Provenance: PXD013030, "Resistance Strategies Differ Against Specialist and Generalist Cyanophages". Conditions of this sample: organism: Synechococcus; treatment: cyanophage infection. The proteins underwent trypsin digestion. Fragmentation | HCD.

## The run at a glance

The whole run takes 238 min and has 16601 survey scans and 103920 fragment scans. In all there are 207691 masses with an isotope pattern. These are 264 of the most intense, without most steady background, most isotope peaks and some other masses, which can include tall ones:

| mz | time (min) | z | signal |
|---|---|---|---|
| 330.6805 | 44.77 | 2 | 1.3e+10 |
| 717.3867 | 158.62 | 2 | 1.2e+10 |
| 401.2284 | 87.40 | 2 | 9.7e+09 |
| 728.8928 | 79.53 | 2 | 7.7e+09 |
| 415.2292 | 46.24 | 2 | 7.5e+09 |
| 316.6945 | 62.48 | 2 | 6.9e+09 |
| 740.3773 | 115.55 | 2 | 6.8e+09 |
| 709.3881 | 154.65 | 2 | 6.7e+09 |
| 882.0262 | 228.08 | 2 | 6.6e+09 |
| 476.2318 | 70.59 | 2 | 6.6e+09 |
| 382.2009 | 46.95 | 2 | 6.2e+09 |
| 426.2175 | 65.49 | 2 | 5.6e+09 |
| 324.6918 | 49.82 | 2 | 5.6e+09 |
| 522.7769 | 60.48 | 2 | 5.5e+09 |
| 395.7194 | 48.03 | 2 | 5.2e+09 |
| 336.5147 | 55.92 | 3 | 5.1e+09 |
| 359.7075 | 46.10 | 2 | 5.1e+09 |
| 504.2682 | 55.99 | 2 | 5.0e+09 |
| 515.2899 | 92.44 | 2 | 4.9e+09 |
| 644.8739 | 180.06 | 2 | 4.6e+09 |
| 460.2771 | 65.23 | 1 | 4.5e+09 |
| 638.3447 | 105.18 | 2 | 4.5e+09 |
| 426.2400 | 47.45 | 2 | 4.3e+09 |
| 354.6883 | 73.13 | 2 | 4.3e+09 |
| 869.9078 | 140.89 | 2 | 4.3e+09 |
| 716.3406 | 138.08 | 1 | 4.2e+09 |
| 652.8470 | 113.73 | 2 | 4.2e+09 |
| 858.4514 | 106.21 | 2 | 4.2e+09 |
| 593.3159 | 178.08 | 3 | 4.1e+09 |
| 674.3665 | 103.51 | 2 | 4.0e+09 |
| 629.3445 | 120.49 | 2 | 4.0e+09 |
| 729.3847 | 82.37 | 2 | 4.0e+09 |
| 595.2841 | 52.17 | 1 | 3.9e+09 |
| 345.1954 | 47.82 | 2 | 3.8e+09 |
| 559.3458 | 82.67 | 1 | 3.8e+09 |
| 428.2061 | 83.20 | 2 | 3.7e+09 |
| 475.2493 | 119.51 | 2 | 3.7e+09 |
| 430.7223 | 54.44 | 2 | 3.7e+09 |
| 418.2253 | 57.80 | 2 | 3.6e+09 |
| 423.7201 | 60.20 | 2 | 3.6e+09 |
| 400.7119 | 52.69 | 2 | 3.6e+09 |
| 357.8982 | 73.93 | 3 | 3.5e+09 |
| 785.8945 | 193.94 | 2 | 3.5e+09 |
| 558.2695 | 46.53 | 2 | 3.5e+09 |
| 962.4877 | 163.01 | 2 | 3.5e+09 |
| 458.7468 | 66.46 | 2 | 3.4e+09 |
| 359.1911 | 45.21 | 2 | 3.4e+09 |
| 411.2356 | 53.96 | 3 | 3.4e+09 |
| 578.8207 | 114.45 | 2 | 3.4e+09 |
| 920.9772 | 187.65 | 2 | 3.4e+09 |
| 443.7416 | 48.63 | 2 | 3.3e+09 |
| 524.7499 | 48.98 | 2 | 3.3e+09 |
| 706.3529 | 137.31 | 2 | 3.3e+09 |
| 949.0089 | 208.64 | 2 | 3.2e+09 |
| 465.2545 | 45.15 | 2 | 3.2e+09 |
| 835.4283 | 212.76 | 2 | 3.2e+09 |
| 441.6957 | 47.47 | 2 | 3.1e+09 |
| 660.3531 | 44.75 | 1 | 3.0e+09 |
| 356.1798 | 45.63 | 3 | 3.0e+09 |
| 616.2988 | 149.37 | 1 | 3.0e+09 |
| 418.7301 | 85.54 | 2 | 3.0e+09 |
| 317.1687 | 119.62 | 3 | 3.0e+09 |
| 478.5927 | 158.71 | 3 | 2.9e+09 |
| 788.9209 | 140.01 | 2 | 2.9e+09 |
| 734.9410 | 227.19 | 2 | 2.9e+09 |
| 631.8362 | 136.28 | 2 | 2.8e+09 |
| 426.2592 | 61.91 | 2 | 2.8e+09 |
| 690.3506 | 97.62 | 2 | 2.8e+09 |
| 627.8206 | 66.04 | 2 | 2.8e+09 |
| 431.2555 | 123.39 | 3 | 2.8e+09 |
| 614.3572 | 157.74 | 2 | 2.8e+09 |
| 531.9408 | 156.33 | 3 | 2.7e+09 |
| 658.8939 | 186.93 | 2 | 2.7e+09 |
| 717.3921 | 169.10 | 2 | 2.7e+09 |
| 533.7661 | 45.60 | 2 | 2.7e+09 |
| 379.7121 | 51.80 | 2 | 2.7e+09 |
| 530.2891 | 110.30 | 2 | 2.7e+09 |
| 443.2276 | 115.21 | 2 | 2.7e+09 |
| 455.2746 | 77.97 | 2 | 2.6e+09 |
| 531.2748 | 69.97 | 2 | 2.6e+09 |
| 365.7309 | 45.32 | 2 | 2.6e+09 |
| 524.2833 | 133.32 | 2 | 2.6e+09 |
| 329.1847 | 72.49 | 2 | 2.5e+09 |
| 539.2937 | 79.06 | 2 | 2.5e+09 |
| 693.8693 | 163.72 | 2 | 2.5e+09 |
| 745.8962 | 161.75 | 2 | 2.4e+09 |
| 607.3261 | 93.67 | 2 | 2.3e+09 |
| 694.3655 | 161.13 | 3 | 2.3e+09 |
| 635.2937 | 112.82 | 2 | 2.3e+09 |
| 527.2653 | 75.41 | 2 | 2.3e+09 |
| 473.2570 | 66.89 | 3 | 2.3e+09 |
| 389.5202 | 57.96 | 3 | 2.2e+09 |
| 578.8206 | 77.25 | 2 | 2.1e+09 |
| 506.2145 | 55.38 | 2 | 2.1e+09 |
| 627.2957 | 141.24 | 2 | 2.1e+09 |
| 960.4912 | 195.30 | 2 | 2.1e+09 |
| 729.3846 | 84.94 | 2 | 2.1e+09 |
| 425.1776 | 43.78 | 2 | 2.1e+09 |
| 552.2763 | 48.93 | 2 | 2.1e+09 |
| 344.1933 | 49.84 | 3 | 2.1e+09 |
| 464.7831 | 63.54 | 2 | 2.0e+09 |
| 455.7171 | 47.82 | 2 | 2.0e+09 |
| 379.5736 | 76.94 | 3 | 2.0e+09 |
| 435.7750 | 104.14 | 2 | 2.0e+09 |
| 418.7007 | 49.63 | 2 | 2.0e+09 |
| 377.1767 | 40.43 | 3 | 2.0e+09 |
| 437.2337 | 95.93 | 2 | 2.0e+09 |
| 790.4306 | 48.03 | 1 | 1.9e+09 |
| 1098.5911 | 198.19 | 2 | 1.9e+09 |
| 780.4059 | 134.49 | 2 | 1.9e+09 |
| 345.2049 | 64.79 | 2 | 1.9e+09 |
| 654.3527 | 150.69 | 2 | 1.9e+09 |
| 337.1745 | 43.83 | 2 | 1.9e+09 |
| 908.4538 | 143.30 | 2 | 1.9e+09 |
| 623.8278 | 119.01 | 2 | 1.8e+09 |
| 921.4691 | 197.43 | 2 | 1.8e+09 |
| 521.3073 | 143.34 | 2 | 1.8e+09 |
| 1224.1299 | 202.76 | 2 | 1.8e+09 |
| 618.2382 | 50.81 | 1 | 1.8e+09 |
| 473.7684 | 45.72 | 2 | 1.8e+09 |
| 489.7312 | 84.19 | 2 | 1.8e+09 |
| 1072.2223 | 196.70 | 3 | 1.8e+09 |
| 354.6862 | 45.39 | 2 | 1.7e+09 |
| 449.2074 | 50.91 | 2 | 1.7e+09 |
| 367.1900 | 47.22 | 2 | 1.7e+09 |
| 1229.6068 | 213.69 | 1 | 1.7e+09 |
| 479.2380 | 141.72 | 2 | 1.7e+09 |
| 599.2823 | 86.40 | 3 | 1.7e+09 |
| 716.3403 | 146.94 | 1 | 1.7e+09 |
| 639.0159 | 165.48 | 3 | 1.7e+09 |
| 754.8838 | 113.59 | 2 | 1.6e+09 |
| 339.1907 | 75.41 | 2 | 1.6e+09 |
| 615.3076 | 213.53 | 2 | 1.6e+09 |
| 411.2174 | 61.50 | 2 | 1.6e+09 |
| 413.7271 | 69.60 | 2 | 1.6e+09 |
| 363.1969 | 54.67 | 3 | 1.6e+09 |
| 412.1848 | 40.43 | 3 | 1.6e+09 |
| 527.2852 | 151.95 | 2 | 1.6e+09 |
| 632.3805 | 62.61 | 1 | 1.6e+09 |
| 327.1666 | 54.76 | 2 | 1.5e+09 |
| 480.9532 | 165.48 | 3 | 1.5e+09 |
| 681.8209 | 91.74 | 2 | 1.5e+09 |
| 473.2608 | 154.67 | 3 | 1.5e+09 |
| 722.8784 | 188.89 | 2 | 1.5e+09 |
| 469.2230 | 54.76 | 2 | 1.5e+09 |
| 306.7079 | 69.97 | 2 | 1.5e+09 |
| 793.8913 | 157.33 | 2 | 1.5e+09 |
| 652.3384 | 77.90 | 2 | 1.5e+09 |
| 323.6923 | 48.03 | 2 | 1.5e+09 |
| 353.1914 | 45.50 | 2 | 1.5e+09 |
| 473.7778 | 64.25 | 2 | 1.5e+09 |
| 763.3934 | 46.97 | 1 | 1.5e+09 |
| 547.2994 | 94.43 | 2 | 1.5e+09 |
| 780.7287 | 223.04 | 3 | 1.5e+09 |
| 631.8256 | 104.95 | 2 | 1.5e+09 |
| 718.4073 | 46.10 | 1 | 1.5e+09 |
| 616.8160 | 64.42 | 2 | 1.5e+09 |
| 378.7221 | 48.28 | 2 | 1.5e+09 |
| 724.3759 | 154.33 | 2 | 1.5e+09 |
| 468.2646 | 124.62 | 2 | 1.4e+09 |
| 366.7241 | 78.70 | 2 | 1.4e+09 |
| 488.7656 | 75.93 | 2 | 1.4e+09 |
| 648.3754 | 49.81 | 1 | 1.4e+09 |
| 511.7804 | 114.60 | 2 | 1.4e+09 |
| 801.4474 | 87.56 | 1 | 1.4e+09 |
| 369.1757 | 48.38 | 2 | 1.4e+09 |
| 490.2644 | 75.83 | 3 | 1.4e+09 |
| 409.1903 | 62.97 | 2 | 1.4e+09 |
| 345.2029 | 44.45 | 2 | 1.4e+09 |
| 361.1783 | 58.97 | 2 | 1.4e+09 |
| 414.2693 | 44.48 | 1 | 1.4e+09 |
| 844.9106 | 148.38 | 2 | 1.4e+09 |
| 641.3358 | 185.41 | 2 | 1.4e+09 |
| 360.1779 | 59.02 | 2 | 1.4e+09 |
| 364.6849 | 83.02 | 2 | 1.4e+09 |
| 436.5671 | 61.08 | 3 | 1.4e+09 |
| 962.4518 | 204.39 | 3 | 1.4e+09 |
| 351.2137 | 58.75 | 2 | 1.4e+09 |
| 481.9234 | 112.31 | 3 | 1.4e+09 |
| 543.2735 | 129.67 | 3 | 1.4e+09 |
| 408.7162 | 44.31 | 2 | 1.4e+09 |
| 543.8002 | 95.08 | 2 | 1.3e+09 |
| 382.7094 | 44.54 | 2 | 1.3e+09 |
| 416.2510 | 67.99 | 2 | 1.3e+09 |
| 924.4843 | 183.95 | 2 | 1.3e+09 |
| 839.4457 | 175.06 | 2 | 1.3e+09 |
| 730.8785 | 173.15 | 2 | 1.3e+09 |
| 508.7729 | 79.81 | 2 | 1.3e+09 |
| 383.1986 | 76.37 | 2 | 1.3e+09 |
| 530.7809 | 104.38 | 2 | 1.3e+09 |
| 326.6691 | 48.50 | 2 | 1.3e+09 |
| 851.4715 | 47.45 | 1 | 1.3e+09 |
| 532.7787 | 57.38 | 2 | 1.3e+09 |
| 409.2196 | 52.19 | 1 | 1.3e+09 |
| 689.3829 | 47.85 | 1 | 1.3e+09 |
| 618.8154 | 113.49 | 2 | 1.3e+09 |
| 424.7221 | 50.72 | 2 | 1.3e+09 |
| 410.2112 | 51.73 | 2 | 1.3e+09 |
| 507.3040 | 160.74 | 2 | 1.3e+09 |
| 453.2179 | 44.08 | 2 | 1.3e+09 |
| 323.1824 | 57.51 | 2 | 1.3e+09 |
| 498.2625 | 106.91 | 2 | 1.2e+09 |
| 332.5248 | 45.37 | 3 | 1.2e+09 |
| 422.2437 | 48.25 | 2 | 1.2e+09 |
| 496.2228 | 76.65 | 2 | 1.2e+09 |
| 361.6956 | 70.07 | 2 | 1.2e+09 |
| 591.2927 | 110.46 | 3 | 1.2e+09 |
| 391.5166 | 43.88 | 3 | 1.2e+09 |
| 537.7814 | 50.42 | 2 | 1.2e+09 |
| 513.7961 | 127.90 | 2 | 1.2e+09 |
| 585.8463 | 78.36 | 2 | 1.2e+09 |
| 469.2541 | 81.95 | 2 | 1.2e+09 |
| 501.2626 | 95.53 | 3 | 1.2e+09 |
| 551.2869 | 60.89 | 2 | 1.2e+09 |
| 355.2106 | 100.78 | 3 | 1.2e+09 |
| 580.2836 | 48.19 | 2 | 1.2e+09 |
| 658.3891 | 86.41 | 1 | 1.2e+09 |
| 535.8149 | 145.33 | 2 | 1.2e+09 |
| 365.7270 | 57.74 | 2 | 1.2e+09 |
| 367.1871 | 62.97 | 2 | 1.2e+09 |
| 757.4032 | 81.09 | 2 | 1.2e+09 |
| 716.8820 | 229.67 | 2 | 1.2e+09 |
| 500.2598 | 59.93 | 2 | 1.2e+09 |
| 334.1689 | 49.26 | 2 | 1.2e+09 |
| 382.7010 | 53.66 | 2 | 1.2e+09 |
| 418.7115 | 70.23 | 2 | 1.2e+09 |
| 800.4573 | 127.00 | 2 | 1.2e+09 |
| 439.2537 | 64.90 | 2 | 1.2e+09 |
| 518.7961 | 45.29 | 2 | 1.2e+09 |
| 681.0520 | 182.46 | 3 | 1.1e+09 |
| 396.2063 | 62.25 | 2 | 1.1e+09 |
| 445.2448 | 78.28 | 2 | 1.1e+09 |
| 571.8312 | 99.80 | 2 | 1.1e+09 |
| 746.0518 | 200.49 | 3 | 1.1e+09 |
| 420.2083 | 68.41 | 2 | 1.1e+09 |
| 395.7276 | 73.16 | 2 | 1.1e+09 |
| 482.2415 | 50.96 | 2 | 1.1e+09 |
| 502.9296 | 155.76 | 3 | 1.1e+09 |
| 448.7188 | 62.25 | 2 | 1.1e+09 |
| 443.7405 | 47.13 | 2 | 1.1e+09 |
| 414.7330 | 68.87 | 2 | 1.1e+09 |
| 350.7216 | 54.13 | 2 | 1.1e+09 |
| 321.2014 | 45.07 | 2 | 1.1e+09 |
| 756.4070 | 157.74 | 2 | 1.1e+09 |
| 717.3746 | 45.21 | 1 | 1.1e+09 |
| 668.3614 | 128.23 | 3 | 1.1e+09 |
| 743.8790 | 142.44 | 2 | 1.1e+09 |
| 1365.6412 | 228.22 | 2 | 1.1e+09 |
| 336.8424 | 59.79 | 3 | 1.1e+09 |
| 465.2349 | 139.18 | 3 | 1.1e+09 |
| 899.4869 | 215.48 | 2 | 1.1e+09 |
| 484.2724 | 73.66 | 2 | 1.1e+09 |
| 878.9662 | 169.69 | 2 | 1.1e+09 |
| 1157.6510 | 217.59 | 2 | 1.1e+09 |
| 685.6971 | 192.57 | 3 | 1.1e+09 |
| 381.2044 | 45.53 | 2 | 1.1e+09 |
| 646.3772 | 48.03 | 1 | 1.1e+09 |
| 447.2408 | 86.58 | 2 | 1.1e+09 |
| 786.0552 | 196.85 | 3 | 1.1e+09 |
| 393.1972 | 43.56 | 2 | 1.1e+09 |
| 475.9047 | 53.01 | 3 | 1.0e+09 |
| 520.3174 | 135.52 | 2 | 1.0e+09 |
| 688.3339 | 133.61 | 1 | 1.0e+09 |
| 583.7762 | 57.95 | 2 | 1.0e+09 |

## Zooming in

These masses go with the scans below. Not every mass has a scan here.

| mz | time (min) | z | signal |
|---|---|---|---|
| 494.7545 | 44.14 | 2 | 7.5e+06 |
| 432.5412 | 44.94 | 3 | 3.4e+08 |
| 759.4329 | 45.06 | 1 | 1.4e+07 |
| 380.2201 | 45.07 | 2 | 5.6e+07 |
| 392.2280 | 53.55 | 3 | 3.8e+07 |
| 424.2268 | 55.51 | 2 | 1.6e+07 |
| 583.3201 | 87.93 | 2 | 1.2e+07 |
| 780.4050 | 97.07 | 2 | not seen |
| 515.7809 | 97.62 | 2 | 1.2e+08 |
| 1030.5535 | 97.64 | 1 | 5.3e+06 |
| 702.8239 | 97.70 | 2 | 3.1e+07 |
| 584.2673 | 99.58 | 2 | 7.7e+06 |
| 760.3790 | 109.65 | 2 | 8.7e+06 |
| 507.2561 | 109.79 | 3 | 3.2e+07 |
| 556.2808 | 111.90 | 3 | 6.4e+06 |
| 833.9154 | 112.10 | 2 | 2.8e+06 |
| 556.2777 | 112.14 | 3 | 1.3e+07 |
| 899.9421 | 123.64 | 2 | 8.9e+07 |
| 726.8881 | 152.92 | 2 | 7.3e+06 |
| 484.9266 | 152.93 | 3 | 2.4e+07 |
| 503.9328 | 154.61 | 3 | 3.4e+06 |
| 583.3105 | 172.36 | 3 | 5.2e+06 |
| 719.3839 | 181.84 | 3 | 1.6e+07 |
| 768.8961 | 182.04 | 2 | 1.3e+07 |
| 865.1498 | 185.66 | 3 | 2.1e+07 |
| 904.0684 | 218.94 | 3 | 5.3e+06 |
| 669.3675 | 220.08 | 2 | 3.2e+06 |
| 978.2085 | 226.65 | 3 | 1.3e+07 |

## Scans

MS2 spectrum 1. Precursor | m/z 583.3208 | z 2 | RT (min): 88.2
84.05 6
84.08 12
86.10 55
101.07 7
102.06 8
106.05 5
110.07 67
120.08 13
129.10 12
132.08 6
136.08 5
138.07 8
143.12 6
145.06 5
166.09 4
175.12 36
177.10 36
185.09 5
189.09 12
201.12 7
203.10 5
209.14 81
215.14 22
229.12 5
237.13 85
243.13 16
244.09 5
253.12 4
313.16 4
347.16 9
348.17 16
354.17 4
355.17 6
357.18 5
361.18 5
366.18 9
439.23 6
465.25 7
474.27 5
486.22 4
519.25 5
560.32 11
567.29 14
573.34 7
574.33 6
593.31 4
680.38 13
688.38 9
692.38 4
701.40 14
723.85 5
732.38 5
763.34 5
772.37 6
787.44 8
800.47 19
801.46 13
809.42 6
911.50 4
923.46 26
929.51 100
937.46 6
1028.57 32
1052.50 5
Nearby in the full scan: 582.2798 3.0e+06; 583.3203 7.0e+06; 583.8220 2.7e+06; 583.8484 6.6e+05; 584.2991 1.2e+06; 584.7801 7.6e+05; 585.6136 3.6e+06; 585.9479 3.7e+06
Best match: HVEVQVLADR, near certain, 99%
Marked peaks: {"84.05": "imm(E-18)", "86.10": "imm(L/I)", "101.07": "imm(Q)", "102.06": "imm(E)", "110.07": "imm(H)", "175.12": "y1", "209.14": "a2", "237.13": "b2", "348.17": "b3-18", "357.18": "int. EVQ", "361.18": "y3", "366.18": "b3", "465.25": "b4", "474.27": "y4", "573.34": "y5", "593.31": "b5", "692.38": "b6", "701.40": "y6", "787.44": "b7-18", "800.47": "y7", "911.50": "y8-18", "929.51": "y8", "1028.57": "y9"}

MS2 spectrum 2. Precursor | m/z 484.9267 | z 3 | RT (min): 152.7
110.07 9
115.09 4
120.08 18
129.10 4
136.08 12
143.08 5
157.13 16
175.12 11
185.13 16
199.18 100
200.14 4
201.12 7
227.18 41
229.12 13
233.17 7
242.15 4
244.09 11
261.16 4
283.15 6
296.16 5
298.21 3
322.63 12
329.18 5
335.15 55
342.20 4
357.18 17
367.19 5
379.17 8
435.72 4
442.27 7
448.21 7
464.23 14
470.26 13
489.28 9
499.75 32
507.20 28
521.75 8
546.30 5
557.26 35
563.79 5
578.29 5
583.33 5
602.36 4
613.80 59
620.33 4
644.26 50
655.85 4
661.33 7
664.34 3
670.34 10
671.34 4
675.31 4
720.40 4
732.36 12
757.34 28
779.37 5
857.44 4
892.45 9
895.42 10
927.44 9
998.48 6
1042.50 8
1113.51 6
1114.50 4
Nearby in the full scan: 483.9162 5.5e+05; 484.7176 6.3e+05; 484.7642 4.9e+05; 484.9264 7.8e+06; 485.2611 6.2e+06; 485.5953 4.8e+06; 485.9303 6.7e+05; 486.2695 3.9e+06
Best match: LLLDAGLLHGDC(cam)R, near certain, 99%
Marked peaks: {"110.07": "imm(H)", "175.12": "y1", "199.18": "a2", "201.12": "int. LD-28", "227.18": "b2", "229.12": "int. LD", "242.15": "int. AGL", "244.09": "int. DAG", "322.63": "y5^2", "335.15": "y2", "342.20": "int. LLD", "357.18": "int. LDAG", "379.17": "y6^2", "435.72": "y7^2", "464.23": "y8^2", "499.75": "y9^2", "507.20": "y4", "557.26": "y10^2", "613.80": "y11^2", "644.26": "y5", "670.34": "y12^2", "757.34": "y6", "927.44": "y8", "998.48": "y9", "1113.51": "y10"}

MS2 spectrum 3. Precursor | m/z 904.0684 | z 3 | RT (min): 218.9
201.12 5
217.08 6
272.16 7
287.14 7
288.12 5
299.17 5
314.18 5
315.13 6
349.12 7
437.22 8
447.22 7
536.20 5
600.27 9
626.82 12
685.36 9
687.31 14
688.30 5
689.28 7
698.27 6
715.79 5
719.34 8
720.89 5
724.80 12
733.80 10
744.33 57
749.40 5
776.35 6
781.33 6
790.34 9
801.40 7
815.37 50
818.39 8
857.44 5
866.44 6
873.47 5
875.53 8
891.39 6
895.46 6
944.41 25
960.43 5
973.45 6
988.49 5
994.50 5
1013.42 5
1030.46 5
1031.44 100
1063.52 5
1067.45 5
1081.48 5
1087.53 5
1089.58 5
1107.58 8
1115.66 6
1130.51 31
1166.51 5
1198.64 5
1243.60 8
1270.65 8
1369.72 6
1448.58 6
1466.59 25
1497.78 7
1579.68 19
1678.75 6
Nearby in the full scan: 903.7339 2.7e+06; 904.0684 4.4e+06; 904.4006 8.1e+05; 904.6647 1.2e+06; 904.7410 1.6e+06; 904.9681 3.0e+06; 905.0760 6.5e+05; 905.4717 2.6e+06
Best match: not identified

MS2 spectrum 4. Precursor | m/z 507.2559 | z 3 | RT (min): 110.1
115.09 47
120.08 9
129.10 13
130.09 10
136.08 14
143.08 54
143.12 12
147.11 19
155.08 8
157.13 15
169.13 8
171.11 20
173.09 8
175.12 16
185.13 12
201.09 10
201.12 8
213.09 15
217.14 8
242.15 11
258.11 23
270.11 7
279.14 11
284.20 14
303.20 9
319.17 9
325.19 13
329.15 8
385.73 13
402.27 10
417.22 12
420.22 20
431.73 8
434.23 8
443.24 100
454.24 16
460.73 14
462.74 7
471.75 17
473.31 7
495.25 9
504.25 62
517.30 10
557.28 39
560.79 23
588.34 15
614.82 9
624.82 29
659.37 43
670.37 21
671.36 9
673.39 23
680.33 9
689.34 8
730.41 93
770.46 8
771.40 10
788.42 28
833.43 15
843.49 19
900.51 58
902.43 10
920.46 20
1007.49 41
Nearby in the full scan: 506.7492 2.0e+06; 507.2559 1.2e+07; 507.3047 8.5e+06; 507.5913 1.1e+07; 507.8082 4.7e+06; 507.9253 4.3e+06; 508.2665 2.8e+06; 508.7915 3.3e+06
Best match: AAEGAISSYIHTGSR, near certain, 99%
Marked peaks: {"115.09": "a2", "136.08": "imm(Y)", "143.08": "b2", "175.12": "y1", "242.15": "int. GAI", "258.11": "int. AEG", "279.14": "y5^2", "319.17": "y3", "329.15": "b4", "417.22": "y7^2", "420.22": "y4", "460.73": "y8^2", "504.25": "y9^2", "557.28": "y5", "560.79": "y10^2", "624.82": "y12^2", "670.37": "y6", "680.33": "y13-18^2", "689.34": "y13^2", "833.43": "y7", "920.46": "y8", "1007.49": "y9"}

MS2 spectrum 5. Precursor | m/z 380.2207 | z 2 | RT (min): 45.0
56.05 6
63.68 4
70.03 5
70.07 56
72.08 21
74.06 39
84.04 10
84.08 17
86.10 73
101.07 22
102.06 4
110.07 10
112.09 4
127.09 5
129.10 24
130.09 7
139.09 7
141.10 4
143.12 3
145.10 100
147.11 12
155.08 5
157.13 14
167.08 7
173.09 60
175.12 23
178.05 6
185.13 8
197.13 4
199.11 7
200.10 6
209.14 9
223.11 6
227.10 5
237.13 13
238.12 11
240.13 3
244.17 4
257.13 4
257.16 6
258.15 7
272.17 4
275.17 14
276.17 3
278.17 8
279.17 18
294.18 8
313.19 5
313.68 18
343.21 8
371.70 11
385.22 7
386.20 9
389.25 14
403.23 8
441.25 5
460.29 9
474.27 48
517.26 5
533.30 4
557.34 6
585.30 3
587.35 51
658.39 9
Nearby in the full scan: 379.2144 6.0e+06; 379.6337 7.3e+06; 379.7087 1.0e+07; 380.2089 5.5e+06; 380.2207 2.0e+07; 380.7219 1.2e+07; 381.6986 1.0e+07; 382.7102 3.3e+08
Best match: TAIAQQK, near certain, 99%
Marked peaks: {"74.06": "a1", "84.04": "imm(Q-17)", "84.08": "imm(K-17)", "86.10": "imm(L/I)", "101.07": "imm(Q)", "129.10": "y1-18", "130.09": "y1-17", "145.10": "a2", "147.11": "y1", "155.08": "b2-18", "157.13": "int. AI-28", "173.09": "b2", "185.13": "int. AI", "200.10": "int. AQ", "257.13": "int. QQ", "257.16": "y2-18", "258.15": "y2-17", "275.17": "y2", "294.18": "y5^2", "313.19": "int. IAQ", "385.22": "y3-18", "386.20": "y3-17", "403.23": "y3", "441.25": "int. IAQQ", "474.27": "y4", "587.35": "y5", "658.39": "y6"}

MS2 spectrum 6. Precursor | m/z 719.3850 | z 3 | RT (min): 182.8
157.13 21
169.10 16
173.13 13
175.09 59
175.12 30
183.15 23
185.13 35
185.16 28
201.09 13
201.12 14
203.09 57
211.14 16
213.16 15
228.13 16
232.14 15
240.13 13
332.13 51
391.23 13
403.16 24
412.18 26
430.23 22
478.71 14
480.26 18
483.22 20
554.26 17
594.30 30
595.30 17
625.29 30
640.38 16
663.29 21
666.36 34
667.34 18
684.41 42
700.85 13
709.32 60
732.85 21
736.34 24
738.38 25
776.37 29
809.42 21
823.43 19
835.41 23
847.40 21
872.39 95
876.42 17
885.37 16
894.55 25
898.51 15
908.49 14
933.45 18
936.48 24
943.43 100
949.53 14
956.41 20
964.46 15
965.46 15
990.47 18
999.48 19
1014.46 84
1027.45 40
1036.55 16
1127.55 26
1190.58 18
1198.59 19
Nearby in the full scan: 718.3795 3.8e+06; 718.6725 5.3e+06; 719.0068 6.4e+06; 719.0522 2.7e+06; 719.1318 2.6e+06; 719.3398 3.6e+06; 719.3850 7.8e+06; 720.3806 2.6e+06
Best match: LAVPGDSVLIGSNAGMTIHFR isolated at M+1, long shot, 35%
Marked peaks: {"157.13": "a2", "175.12": "y1", "185.13": "b2", "908.49": "b19-18^2", "936.48": "y18^2", "1190.58": "y11"}

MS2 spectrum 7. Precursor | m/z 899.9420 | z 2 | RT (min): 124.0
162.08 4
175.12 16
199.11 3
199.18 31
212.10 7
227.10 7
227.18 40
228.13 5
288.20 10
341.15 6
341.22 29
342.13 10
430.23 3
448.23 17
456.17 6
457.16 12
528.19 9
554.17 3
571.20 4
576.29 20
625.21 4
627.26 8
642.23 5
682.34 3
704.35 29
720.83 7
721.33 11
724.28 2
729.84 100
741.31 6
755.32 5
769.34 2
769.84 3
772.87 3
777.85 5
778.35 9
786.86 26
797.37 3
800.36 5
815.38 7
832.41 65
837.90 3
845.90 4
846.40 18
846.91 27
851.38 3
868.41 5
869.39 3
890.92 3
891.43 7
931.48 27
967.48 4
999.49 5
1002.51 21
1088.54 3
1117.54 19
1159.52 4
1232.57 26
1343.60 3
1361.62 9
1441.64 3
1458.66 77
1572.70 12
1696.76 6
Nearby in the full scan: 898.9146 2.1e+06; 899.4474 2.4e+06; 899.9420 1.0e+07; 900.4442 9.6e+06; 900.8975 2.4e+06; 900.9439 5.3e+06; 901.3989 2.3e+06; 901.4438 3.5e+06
Best match: LLNPEDDAVQQQC(cam)LR, near certain, 99%
Marked peaks: {"175.12": "y1", "199.11": "int. PE-28", "199.18": "a2", "212.10": "int. NP", "227.10": "int. PE", "227.18": "b2", "228.13": "int. LN", "288.20": "y2", "341.22": "b3", "342.13": "int. PED", "448.23": "y3", "456.17": "int. NPED", "457.16": "int. PEDD", "528.19": "int. PEDDA", "576.29": "y4", "627.26": "int. PEDDAV", "682.34": "b6", "704.35": "y5", "720.83": "y12-18^2", "721.33": "y12-17^2", "729.84": "y12^2", "777.85": "y13-18^2", "778.35": "y13-17^2", "786.86": "y13^2", "797.37": "b7", "815.38": "y6-17", "832.41": "y6", "851.38": "b8-17", "868.41": "b8", "891.43": "p-17^2", "931.48": "y7", "967.48": "b9", "1002.51": "y8", "1117.54": "y9", "1232.57": "y10", "1343.60": "y11-18", "1361.62": "y11", "1441.64": "y12-17", "1458.66": "y12", "1572.70": "y13"}

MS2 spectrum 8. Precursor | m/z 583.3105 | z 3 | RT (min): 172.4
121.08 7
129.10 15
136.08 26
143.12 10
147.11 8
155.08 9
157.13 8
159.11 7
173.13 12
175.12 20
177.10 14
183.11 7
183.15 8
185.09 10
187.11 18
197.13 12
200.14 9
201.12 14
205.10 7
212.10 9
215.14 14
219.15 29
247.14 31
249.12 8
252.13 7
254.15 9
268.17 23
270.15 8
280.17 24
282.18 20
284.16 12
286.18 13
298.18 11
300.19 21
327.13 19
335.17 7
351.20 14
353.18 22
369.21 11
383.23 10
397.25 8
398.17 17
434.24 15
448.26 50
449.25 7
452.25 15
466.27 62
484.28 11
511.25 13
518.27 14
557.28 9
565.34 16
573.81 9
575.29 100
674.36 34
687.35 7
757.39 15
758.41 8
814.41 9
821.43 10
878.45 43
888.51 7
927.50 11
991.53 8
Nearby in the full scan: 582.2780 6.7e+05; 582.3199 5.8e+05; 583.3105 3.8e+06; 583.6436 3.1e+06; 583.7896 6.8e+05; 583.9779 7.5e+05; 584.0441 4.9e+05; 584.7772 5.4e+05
Best match: VFIPNDAIGFVGTNQR, near certain, 99%
Marked peaks: {"175.12": "y1", "219.15": "a2", "247.14": "b2", "327.13": "int. PND", "398.17": "int. PNDA", "511.25": "int. PNDAI", "518.27": "y4", "557.28": "y5-18", "575.29": "y5", "674.36": "y6", "757.39": "b7", "821.43": "y7", "878.45": "y8", "927.50": "b9", "991.53": "y9"}

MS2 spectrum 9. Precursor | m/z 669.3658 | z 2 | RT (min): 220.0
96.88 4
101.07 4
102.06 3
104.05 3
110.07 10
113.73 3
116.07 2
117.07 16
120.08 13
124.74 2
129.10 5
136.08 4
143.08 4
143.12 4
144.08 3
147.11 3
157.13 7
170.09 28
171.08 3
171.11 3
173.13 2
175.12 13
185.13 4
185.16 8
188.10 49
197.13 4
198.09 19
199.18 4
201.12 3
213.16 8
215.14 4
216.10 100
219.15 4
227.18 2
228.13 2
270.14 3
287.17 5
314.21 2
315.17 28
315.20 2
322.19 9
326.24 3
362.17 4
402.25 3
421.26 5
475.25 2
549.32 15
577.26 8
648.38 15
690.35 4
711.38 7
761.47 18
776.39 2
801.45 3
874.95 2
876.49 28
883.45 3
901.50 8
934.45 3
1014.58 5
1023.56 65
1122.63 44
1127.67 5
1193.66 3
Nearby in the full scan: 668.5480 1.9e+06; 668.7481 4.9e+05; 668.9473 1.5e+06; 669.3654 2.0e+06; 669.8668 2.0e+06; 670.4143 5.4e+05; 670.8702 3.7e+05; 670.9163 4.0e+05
Best match: (cam)-SAVFDLVQVFR, likely, 70%
Marked peaks: {"101.07": "imm(Q)", "117.07": "a1", "120.08": "imm(F)", "143.12": "int. AV-28", "171.11": "int. AV", "175.12": "y1", "185.16": "int. LV-28", "188.10": "a2", "198.09": "b2-18", "213.16": "int. LV", "216.10": "b2", "228.13": "int. VQ", "287.17": "a3", "315.17": "b3", "322.19": "y2", "362.17": "int. VFD", "421.26": "y3", "475.25": "int. VFDL", "549.32": "y4", "577.26": "b5", "648.38": "y5", "690.35": "b6", "761.47": "y6", "876.49": "y7", "1023.56": "y8", "1122.63": "y9"}

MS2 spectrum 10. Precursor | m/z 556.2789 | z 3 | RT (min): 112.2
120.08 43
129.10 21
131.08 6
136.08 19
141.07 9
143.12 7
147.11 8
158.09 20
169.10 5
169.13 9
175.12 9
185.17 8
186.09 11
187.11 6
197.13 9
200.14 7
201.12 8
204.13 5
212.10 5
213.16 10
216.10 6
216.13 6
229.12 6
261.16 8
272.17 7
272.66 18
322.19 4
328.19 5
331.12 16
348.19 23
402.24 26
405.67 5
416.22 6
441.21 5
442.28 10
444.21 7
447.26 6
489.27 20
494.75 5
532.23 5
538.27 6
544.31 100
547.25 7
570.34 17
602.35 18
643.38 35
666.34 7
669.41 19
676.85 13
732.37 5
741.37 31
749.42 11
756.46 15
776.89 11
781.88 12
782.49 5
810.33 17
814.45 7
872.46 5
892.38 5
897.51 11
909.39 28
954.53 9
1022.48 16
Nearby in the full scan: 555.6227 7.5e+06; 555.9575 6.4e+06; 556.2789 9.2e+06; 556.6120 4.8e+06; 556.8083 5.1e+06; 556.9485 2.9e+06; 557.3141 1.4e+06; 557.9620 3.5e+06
Best match: NAEDRGQFFISPGTK, near certain, 98%
Marked peaks: {"120.08": "imm(F)", "129.10": "y1-18", "147.11": "y1", "158.09": "a2", "186.09": "b2", "402.24": "y4", "489.27": "y5", "602.35": "y6", "676.85": "y12^2", "732.37": "y13-18^2", "741.37": "y13^2", "749.42": "y7", "776.89": "y14^2"}

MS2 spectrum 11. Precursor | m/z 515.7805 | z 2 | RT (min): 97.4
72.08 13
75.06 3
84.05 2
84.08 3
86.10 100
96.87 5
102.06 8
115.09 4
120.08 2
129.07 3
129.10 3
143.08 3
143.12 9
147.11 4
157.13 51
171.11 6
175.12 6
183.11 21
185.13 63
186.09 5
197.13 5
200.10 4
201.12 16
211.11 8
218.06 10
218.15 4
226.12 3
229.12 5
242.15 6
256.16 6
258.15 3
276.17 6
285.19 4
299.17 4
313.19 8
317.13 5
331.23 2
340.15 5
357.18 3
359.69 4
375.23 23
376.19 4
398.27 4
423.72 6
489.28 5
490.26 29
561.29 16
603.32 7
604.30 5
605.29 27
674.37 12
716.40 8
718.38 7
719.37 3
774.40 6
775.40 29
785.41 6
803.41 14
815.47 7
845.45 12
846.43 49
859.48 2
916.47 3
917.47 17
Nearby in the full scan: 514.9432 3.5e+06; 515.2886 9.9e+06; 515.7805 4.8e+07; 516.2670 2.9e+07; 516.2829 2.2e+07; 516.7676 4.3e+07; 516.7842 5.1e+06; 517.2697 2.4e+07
Best match: LAAGLDN(deam)VTR, near certain, 99%
Marked peaks: {"72.08": "imm(V)", "86.10": "imm(L/I)", "115.09": "int. AA-28", "129.07": "int. AG", "143.08": "int. AA", "143.12": "int. GL-28", "157.13": "a2", "171.11": "int. GL", "175.12": "y1", "183.11": "int. VT-18", "185.13": "b2", "200.10": "int. AAG", "201.12": "int. VT", "229.12": "int. LD", "242.15": "int. AGL", "256.16": "b3", "276.17": "y2", "285.19": "a4", "313.19": "b4", "357.18": "int. AGLD", "359.69": "y6^2", "375.23": "y3", "423.72": "y8^2", "490.26": "y4", "605.29": "y5", "718.38": "y6", "775.40": "y7", "846.43": "y8", "917.47": "y9"}

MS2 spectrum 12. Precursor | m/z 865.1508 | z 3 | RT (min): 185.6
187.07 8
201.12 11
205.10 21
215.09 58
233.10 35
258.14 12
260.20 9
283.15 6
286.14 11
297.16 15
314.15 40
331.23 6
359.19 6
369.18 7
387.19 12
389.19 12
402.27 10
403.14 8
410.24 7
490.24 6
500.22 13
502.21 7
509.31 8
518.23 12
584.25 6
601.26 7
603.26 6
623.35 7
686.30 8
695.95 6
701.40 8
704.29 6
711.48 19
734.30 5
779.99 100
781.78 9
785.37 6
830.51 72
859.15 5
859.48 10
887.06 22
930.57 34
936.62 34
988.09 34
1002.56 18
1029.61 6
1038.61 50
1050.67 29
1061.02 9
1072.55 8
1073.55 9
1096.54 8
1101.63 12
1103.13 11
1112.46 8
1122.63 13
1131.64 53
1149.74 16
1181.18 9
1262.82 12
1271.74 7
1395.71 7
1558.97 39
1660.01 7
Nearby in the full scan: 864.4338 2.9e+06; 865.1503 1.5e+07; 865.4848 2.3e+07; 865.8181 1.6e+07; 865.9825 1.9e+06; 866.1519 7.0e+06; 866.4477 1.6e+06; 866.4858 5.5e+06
Best match: MTVGETDSLTPAQLVNPKPLVAAIK, near certain, 99%
Marked peaks: {"187.07": "int. GE", "201.12": "int. TV", "205.10": "a2", "215.09": "b2-18", "233.10": "b2", "258.14": "int. TVG", "260.20": "y2", "297.16": "int. PAQ", "314.15": "b3-18", "331.23": "y3", "387.19": "int. TVGE", "389.19": "b4", "402.27": "y4", "403.14": "int. GETD", "410.24": "int. PAQL", "500.22": "b5-18", "509.31": "int. PAQLV", "518.23": "b5", "601.26": "b6-18", "623.35": "int. PAQLVN", "695.95": "y13^2", "711.48": "y7", "734.30": "b7", "779.99": "y15^2", "830.51": "y16^2", "859.15": "p-18^3", "859.48": "p-18^3 isotope", "887.06": "y17^2", "930.57": "y18^2", "936.62": "y9", "988.09": "y19^2", "1029.61": "y20-18^2", "1038.61": "y20^2", "1050.67": "y10", "1103.13": "y21^2", "1122.63": "y22-18^2", "1131.64": "y22^2", "1149.74": "y11", "1181.18": "y23^2", "1262.82": "y12", "1558.97": "y15", "1660.01": "y16"}

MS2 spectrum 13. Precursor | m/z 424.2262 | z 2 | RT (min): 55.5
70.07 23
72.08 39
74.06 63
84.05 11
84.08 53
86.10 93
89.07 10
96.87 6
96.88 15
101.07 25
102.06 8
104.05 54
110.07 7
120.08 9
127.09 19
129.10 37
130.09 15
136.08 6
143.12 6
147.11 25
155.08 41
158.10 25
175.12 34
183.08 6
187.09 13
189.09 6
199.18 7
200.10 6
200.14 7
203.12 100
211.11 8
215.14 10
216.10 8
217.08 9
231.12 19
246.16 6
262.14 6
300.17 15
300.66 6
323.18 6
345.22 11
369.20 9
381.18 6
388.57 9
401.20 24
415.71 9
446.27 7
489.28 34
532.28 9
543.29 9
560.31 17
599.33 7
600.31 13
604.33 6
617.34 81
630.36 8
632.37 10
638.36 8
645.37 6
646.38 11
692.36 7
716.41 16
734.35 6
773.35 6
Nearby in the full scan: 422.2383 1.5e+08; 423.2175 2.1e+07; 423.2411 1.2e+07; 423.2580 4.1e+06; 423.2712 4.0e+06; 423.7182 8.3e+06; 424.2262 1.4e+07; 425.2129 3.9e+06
Best match: MVQSNLR, very likely, 95%
Marked peaks: {"72.08": "imm(V)", "84.05": "imm(Q-17)", "86.10": "imm(L/I)", "101.07": "imm(Q)", "104.05": "imm(M)", "175.12": "y1", "203.12": "a2", "216.10": "int. QS", "231.12": "b2", "300.17": "y5-18^2", "300.66": "y5-17^2", "415.71": "p-17^2", "489.28": "y4", "599.33": "y5-18", "600.31": "y5-17", "617.34": "y5", "716.41": "y6"}

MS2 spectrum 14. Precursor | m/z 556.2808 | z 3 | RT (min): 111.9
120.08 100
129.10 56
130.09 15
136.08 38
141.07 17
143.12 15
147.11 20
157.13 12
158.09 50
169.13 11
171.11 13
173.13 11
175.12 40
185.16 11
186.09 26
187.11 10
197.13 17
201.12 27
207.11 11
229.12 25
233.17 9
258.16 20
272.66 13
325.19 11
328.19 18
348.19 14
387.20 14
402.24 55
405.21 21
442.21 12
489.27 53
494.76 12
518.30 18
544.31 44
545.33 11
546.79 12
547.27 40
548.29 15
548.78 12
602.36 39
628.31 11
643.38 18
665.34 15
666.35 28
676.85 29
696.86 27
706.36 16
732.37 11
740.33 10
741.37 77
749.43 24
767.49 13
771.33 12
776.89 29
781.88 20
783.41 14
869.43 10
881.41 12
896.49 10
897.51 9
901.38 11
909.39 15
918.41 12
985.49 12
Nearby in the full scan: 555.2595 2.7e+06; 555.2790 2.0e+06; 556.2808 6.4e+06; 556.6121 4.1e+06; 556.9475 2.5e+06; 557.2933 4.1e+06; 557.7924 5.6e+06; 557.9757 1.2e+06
Same precursor as scan 10 and at about the same time. The peaks in common include that scan's b2, y1, y4, y5, y6, y12^2, y13^2 and y14^2.
Best match: NAEDRGQFFISPGTK, near certain, 99%
Marked peaks: {"120.08": "imm(F)", "129.10": "y1-18", "130.09": "y1-17", "147.11": "y1", "158.09": "a2", "173.13": "int. IS-28", "186.09": "b2", "201.12": "int. IS", "402.24": "y4", "489.27": "y5", "602.36": "y6", "676.85": "y12^2", "732.37": "y13-18^2", "741.37": "y13^2", "776.89": "y14^2", "896.49": "y8", "901.38": "b8-17", "918.41": "b8"}

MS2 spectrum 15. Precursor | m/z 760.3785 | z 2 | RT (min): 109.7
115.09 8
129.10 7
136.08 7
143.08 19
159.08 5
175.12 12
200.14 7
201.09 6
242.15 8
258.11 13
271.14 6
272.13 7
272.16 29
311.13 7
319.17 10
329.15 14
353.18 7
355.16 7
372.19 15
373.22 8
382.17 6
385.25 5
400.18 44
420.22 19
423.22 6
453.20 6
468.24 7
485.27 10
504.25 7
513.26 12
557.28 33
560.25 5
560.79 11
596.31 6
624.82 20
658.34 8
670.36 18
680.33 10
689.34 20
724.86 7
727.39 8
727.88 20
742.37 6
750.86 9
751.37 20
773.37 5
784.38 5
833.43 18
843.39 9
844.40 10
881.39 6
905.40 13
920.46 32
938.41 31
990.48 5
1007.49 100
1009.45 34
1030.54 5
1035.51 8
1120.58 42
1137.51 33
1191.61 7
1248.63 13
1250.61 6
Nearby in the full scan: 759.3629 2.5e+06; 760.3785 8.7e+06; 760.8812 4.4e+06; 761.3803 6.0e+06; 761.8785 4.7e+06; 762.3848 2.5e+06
The same neutral mass as scan 4, in a different charge state and at about the same time. Recurring here: that scan's y6, y7, y8, y9, y9^2, y10^2, y12^2 and y13^2.
Best match: AAEGAISSYIHTGSR, near certain, 99%
Marked peaks: {"115.09": "a2", "136.08": "imm(Y)", "143.08": "b2", "159.08": "int. TG", "175.12": "y1", "201.09": "int. AE", "242.15": "int. GAI", "258.11": "int. AEG", "272.13": "b3", "272.16": "int. AIS", "311.13": "b4-18", "319.17": "y3", "329.15": "b4", "372.19": "a5", "382.17": "b5-18", "400.18": "b5", "420.22": "y4", "485.27": "a6", "504.25": "y9^2", "513.26": "b6", "557.28": "y5", "560.79": "y10^2", "596.31": "y11^2", "624.82": "y12^2", "670.36": "y6", "680.33": "y13-18^2", "689.34": "y13^2", "724.86": "y14^2", "751.37": "p-18^2", "833.43": "y7", "920.46": "y8", "1007.49": "y9", "1120.58": "y10", "1191.61": "y11", "1248.63": "y12"}

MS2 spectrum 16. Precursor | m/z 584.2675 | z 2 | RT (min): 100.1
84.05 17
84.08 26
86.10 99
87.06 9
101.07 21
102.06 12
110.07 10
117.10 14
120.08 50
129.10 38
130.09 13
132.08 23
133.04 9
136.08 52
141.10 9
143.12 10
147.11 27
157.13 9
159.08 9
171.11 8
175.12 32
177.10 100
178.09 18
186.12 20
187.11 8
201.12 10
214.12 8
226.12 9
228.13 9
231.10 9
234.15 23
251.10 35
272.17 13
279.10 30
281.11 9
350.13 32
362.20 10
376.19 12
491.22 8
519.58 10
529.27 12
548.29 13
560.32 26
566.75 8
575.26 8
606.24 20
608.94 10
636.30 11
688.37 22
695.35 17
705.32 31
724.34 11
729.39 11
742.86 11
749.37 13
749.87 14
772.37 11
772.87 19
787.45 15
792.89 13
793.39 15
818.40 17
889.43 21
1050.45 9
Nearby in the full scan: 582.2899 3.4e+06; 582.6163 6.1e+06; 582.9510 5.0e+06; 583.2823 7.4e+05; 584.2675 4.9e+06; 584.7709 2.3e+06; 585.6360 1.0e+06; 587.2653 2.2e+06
Best match: DYALVDDGSGR, near certain, 99%
Marked peaks: {"86.10": "imm(L/I)", "136.08": "imm(Y)", "175.12": "y1", "251.10": "a2", "279.10": "b2", "350.13": "b3", "376.19": "y4", "491.22": "y5", "575.26": "p-18^2", "606.24": "y6", "705.32": "y7", "818.40": "y8", "889.43": "y9"}

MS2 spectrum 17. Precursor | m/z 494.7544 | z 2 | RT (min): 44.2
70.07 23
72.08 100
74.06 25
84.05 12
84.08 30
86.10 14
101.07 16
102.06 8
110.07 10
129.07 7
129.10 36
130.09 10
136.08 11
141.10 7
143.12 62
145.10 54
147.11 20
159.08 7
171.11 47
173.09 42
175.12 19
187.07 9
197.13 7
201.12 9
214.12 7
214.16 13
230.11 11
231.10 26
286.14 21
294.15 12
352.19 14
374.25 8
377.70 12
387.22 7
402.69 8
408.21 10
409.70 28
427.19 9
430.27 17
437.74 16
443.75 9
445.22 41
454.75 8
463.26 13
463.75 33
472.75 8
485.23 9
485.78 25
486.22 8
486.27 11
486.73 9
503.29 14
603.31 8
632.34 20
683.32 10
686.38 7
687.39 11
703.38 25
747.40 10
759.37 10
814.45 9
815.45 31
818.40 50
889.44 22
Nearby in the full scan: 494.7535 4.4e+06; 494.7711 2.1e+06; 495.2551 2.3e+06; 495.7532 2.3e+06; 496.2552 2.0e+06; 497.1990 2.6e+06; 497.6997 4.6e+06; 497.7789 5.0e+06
Best match: VADAEEARK, very likely, 90%
Marked peaks: {"72.08": "imm(V)", "84.05": "imm(E-18)", "84.08": "imm(K-17)", "102.06": "imm(E)", "129.10": "y1-18", "130.09": "y1-17", "143.12": "a2", "147.11": "y1", "159.08": "int. AD-28", "171.11": "b2", "187.07": "int. AD", "286.14": "b3", "352.19": "y6^2", "374.25": "y3", "409.70": "y7^2", "445.22": "y8^2", "486.22": "b5", "486.27": "y4-17", "503.29": "y4", "632.34": "y5", "703.38": "y6", "818.40": "y7", "889.44": "y8"}

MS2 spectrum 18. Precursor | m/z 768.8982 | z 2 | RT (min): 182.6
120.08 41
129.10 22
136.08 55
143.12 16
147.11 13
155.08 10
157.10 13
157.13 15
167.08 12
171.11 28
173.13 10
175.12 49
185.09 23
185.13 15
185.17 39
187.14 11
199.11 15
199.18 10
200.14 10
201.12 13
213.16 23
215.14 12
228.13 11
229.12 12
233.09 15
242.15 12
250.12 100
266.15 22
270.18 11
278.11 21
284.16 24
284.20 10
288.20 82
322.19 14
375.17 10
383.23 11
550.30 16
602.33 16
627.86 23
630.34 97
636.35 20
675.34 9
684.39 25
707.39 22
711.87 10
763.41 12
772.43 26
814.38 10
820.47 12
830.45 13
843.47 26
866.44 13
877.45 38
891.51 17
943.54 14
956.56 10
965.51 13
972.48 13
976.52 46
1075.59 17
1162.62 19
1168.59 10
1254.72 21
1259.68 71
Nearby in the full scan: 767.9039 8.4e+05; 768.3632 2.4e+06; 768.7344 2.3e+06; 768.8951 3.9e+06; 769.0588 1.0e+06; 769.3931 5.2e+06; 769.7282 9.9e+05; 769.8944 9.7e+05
Best match: NYPSVVNNVFDIR, near certain, 99%
Marked peaks: {"120.08": "imm(F)", "136.08": "imm(Y)", "157.10": "int. PS-28", "167.08": "int. PS-18", "175.12": "y1", "185.09": "int. PS", "201.12": "int. DI-28", "229.12": "int. DI", "250.12": "a2", "266.15": "int. PSV-18", "278.11": "b2", "284.16": "int. PSV", "288.20": "y2", "375.17": "b3", "383.23": "int. PSVV", "550.30": "y4", "630.34": "y11^2", "763.41": "y6", "877.45": "y7", "976.52": "y8", "1075.59": "y9", "1162.62": "y10", "1259.68": "y11"}
Looks chimeric with: AVIPTIITQVAAGQR, charge 2, m/z 769.46; its peaks: b2 171.11, b3 284.20, y8 830.45, y9 943.54, y12 1254.72

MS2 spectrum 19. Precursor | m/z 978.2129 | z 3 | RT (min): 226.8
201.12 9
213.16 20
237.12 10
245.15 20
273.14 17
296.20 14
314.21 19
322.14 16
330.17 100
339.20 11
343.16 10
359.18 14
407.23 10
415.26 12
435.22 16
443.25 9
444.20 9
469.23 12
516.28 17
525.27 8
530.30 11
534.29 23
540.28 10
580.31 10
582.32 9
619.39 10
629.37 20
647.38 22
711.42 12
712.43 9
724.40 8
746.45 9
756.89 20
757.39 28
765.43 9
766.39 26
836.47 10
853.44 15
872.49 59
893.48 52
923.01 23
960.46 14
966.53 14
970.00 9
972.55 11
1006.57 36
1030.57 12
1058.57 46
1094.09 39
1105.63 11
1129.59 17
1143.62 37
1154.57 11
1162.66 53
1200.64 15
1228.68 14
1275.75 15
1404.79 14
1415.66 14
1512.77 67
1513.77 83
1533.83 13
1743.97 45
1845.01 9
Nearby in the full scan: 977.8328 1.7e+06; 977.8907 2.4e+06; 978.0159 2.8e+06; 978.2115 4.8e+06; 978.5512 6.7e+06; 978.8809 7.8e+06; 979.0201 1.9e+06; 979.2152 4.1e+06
Best match: LVTYGIVAGDVTPIEEIGVIGAK(cam)ELYR, very likely, 90%
Marked peaks: {"201.12": "int. VT", "213.16": "b2", "296.20": "b3-18", "314.21": "b3", "322.14": "int. TYG", "343.16": "int. VAGD", "435.22": "int. TYGI", "469.23": "int. PIEE", "516.28": "b5-18", "534.29": "b5", "580.31": "y4", "582.32": "int. PIEEI", "619.39": "a6", "629.37": "b6-18", "647.38": "b6", "746.45": "b7", "765.43": "y5", "836.47": "y6", "872.49": "y15^2", "893.48": "y7", "923.01": "y16^2", "972.55": "y17^2", "1006.57": "y8", "1058.57": "y19^2", "1094.09": "y20^2", "1105.63": "y9", "1143.62": "y21^2", "1162.66": "y10", "1228.68": "y23^2", "1275.75": "y11", "1404.79": "y12", "1533.83": "y13", "1743.97": "y15", "1845.01": "y16"}

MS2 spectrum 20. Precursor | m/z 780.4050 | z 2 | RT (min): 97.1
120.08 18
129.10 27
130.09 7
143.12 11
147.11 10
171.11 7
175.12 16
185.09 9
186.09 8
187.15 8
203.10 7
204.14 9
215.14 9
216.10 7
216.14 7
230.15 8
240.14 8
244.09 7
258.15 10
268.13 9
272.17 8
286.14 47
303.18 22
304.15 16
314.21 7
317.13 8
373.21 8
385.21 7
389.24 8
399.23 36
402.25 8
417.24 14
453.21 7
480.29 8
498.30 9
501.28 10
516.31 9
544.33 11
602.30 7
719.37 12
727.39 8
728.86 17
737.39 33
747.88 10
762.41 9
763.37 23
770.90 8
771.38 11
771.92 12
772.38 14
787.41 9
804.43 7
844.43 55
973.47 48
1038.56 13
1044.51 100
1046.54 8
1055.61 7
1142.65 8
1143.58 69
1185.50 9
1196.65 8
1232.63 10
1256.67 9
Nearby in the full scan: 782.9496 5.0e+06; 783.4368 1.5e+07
Best match: TTTIVAEGNEAAVGAR, near certain, 99%
Marked peaks: {"143.12": "int. VA-28", "171.11": "int. VA", "175.12": "y1", "185.09": "b2-18", "187.15": "int. TI-28", "203.10": "b2", "215.14": "int. TI", "216.10": "int. NE-28", "244.09": "int. NE", "286.14": "b3-18", "303.18": "y3", "304.15": "b3", "314.21": "int. TIV", "389.24": "a4", "399.23": "b4-18", "402.25": "y4", "417.24": "b4", "498.30": "b5-18", "516.31": "b5", "544.33": "y6", "787.41": "y8", "844.43": "y9", "973.47": "y10", "1044.51": "y11", "1143.58": "y12", "1256.67": "y13"}

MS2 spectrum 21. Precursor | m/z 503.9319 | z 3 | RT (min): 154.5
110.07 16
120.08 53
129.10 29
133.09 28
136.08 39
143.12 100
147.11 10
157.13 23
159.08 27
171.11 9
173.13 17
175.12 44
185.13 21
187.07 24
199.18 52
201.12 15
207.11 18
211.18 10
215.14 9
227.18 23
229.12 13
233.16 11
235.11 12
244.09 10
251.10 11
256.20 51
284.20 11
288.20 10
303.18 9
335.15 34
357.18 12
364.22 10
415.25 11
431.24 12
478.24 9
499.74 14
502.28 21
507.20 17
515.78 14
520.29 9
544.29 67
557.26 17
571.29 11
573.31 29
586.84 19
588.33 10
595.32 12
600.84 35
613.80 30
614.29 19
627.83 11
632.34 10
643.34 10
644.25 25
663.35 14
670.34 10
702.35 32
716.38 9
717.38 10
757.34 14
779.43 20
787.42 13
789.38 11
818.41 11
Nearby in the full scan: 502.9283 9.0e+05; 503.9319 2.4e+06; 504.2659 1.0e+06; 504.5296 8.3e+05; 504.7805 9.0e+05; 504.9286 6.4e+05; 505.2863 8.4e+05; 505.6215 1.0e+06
Against scan 2, this peptide measures about 57.02 Da heavier. Shared peaks include scan 2's y2, y4, y5, y6, y9^2, y10^2, y11^2 and y12^2. Moved by the same mass: that scan's b2 to 284.20.
Best match: (cam)-LLLDAGLLHGDC(cam)R, very likely, 85%
Marked peaks: {"110.07": "imm(H)", "143.12": "a1", "171.11": "b1", "175.12": "y1", "244.09": "int. DAG", "256.20": "a2", "284.20": "b2", "335.15": "y2", "357.18": "int. LDAG", "499.74": "y9^2", "507.20": "y4", "557.26": "y10^2", "588.33": "b11^2", "613.80": "y11^2", "644.25": "y5", "670.34": "y12^2", "757.34": "y6"}

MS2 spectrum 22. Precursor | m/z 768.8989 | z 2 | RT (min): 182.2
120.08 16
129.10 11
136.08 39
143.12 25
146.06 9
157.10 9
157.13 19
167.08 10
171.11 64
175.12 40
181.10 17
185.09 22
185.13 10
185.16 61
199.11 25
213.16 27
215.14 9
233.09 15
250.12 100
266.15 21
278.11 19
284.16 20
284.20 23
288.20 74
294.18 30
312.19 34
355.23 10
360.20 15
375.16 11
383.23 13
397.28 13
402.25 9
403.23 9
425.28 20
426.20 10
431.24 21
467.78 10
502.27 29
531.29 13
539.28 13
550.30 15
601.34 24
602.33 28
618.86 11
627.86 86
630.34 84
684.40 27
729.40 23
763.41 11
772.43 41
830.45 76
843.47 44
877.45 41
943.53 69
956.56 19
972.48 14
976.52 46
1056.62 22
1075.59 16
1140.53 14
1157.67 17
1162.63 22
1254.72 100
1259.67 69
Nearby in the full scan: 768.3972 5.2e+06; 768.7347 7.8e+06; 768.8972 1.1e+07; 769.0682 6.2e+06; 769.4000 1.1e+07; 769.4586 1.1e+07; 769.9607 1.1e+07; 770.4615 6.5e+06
Same precursor as scan 18 and at about the same time. Shared peaks include scan 18's y4, y6, y7, y8, y9, y10, y11 and y11^2.
Best match: NYPSVVNNVFDIR, near certain, 99%
Marked peaks: {"120.08": "imm(F)", "136.08": "imm(Y)", "175.12": "y1", "250.12": "a2", "266.15": "int. PSV-18", "278.11": "b2", "284.16": "int. PSV", "288.20": "y2", "375.16": "b3", "383.23": "int. PSVV", "403.23": "y3", "550.30": "y4", "630.34": "y11^2", "763.41": "y6", "877.45": "y7", "976.52": "y8", "1075.59": "y9", "1162.63": "y10", "1259.67": "y11"}
Looks chimeric with: AVIPTIITQVAAGQR, charge 2, m/z 769.46; its peaks: b2 171.11, b3 284.20, y3 360.20, y4 431.24, y5 502.27, y6 601.34, y7 729.40, y8 830.45, y9 943.53, y10 1056.62, y11 1157.67, y12 1254.72

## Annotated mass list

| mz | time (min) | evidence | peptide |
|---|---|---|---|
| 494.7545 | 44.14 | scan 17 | VADAEEARK |
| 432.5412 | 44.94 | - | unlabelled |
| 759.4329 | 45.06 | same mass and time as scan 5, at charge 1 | TAIAQQK |
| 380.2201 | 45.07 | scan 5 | TAIAQQK |
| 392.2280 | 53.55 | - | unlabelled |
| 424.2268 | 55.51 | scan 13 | MVQSNLR |
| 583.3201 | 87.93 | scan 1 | HVEVQVLADR |
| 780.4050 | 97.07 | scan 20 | TTTIVAEGNEAAVGAR |
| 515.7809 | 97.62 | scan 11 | LAAGLDN(deam)VTR |
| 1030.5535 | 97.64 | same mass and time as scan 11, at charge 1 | LAAGLDN(deam)VTR |
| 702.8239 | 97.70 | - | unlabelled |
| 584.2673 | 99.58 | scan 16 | DYALVDDGSGR |
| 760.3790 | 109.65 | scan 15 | AAEGAISSYIHTGSR |
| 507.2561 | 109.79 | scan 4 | AAEGAISSYIHTGSR |
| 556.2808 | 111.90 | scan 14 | NAEDRGQFFISPGTK |
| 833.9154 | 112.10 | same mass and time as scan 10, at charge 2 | NAEDRGQFFISPGTK |
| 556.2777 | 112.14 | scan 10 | NAEDRGQFFISPGTK |
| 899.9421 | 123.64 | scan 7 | LLNPEDDAVQQQC(cam)LR |
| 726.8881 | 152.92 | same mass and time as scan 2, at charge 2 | LLLDAGLLHGDC(cam)R |
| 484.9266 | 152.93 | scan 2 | LLLDAGLLHGDC(cam)R |
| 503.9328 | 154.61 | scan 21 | (cam)-LLLDAGLLHGDC(cam)R |
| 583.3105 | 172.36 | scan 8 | VFIPNDAIGFVGTNQR |
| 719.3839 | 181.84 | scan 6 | LAVPGDSVLIGSNAGMTIHFR isolated at M+1 (only a guess) |
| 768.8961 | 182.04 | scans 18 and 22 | NYPSVVNNVFDIR |
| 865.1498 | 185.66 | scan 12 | MTVGETDSLTPAQLVNPKPLVAAIK |
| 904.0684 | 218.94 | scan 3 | unlabelled |
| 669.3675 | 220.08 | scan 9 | (cam)-SAVFDLVQVFR (uncertain) |
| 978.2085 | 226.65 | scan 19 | LVTYGIVAGDVTPIEEIGVIGAK(cam)ELYR |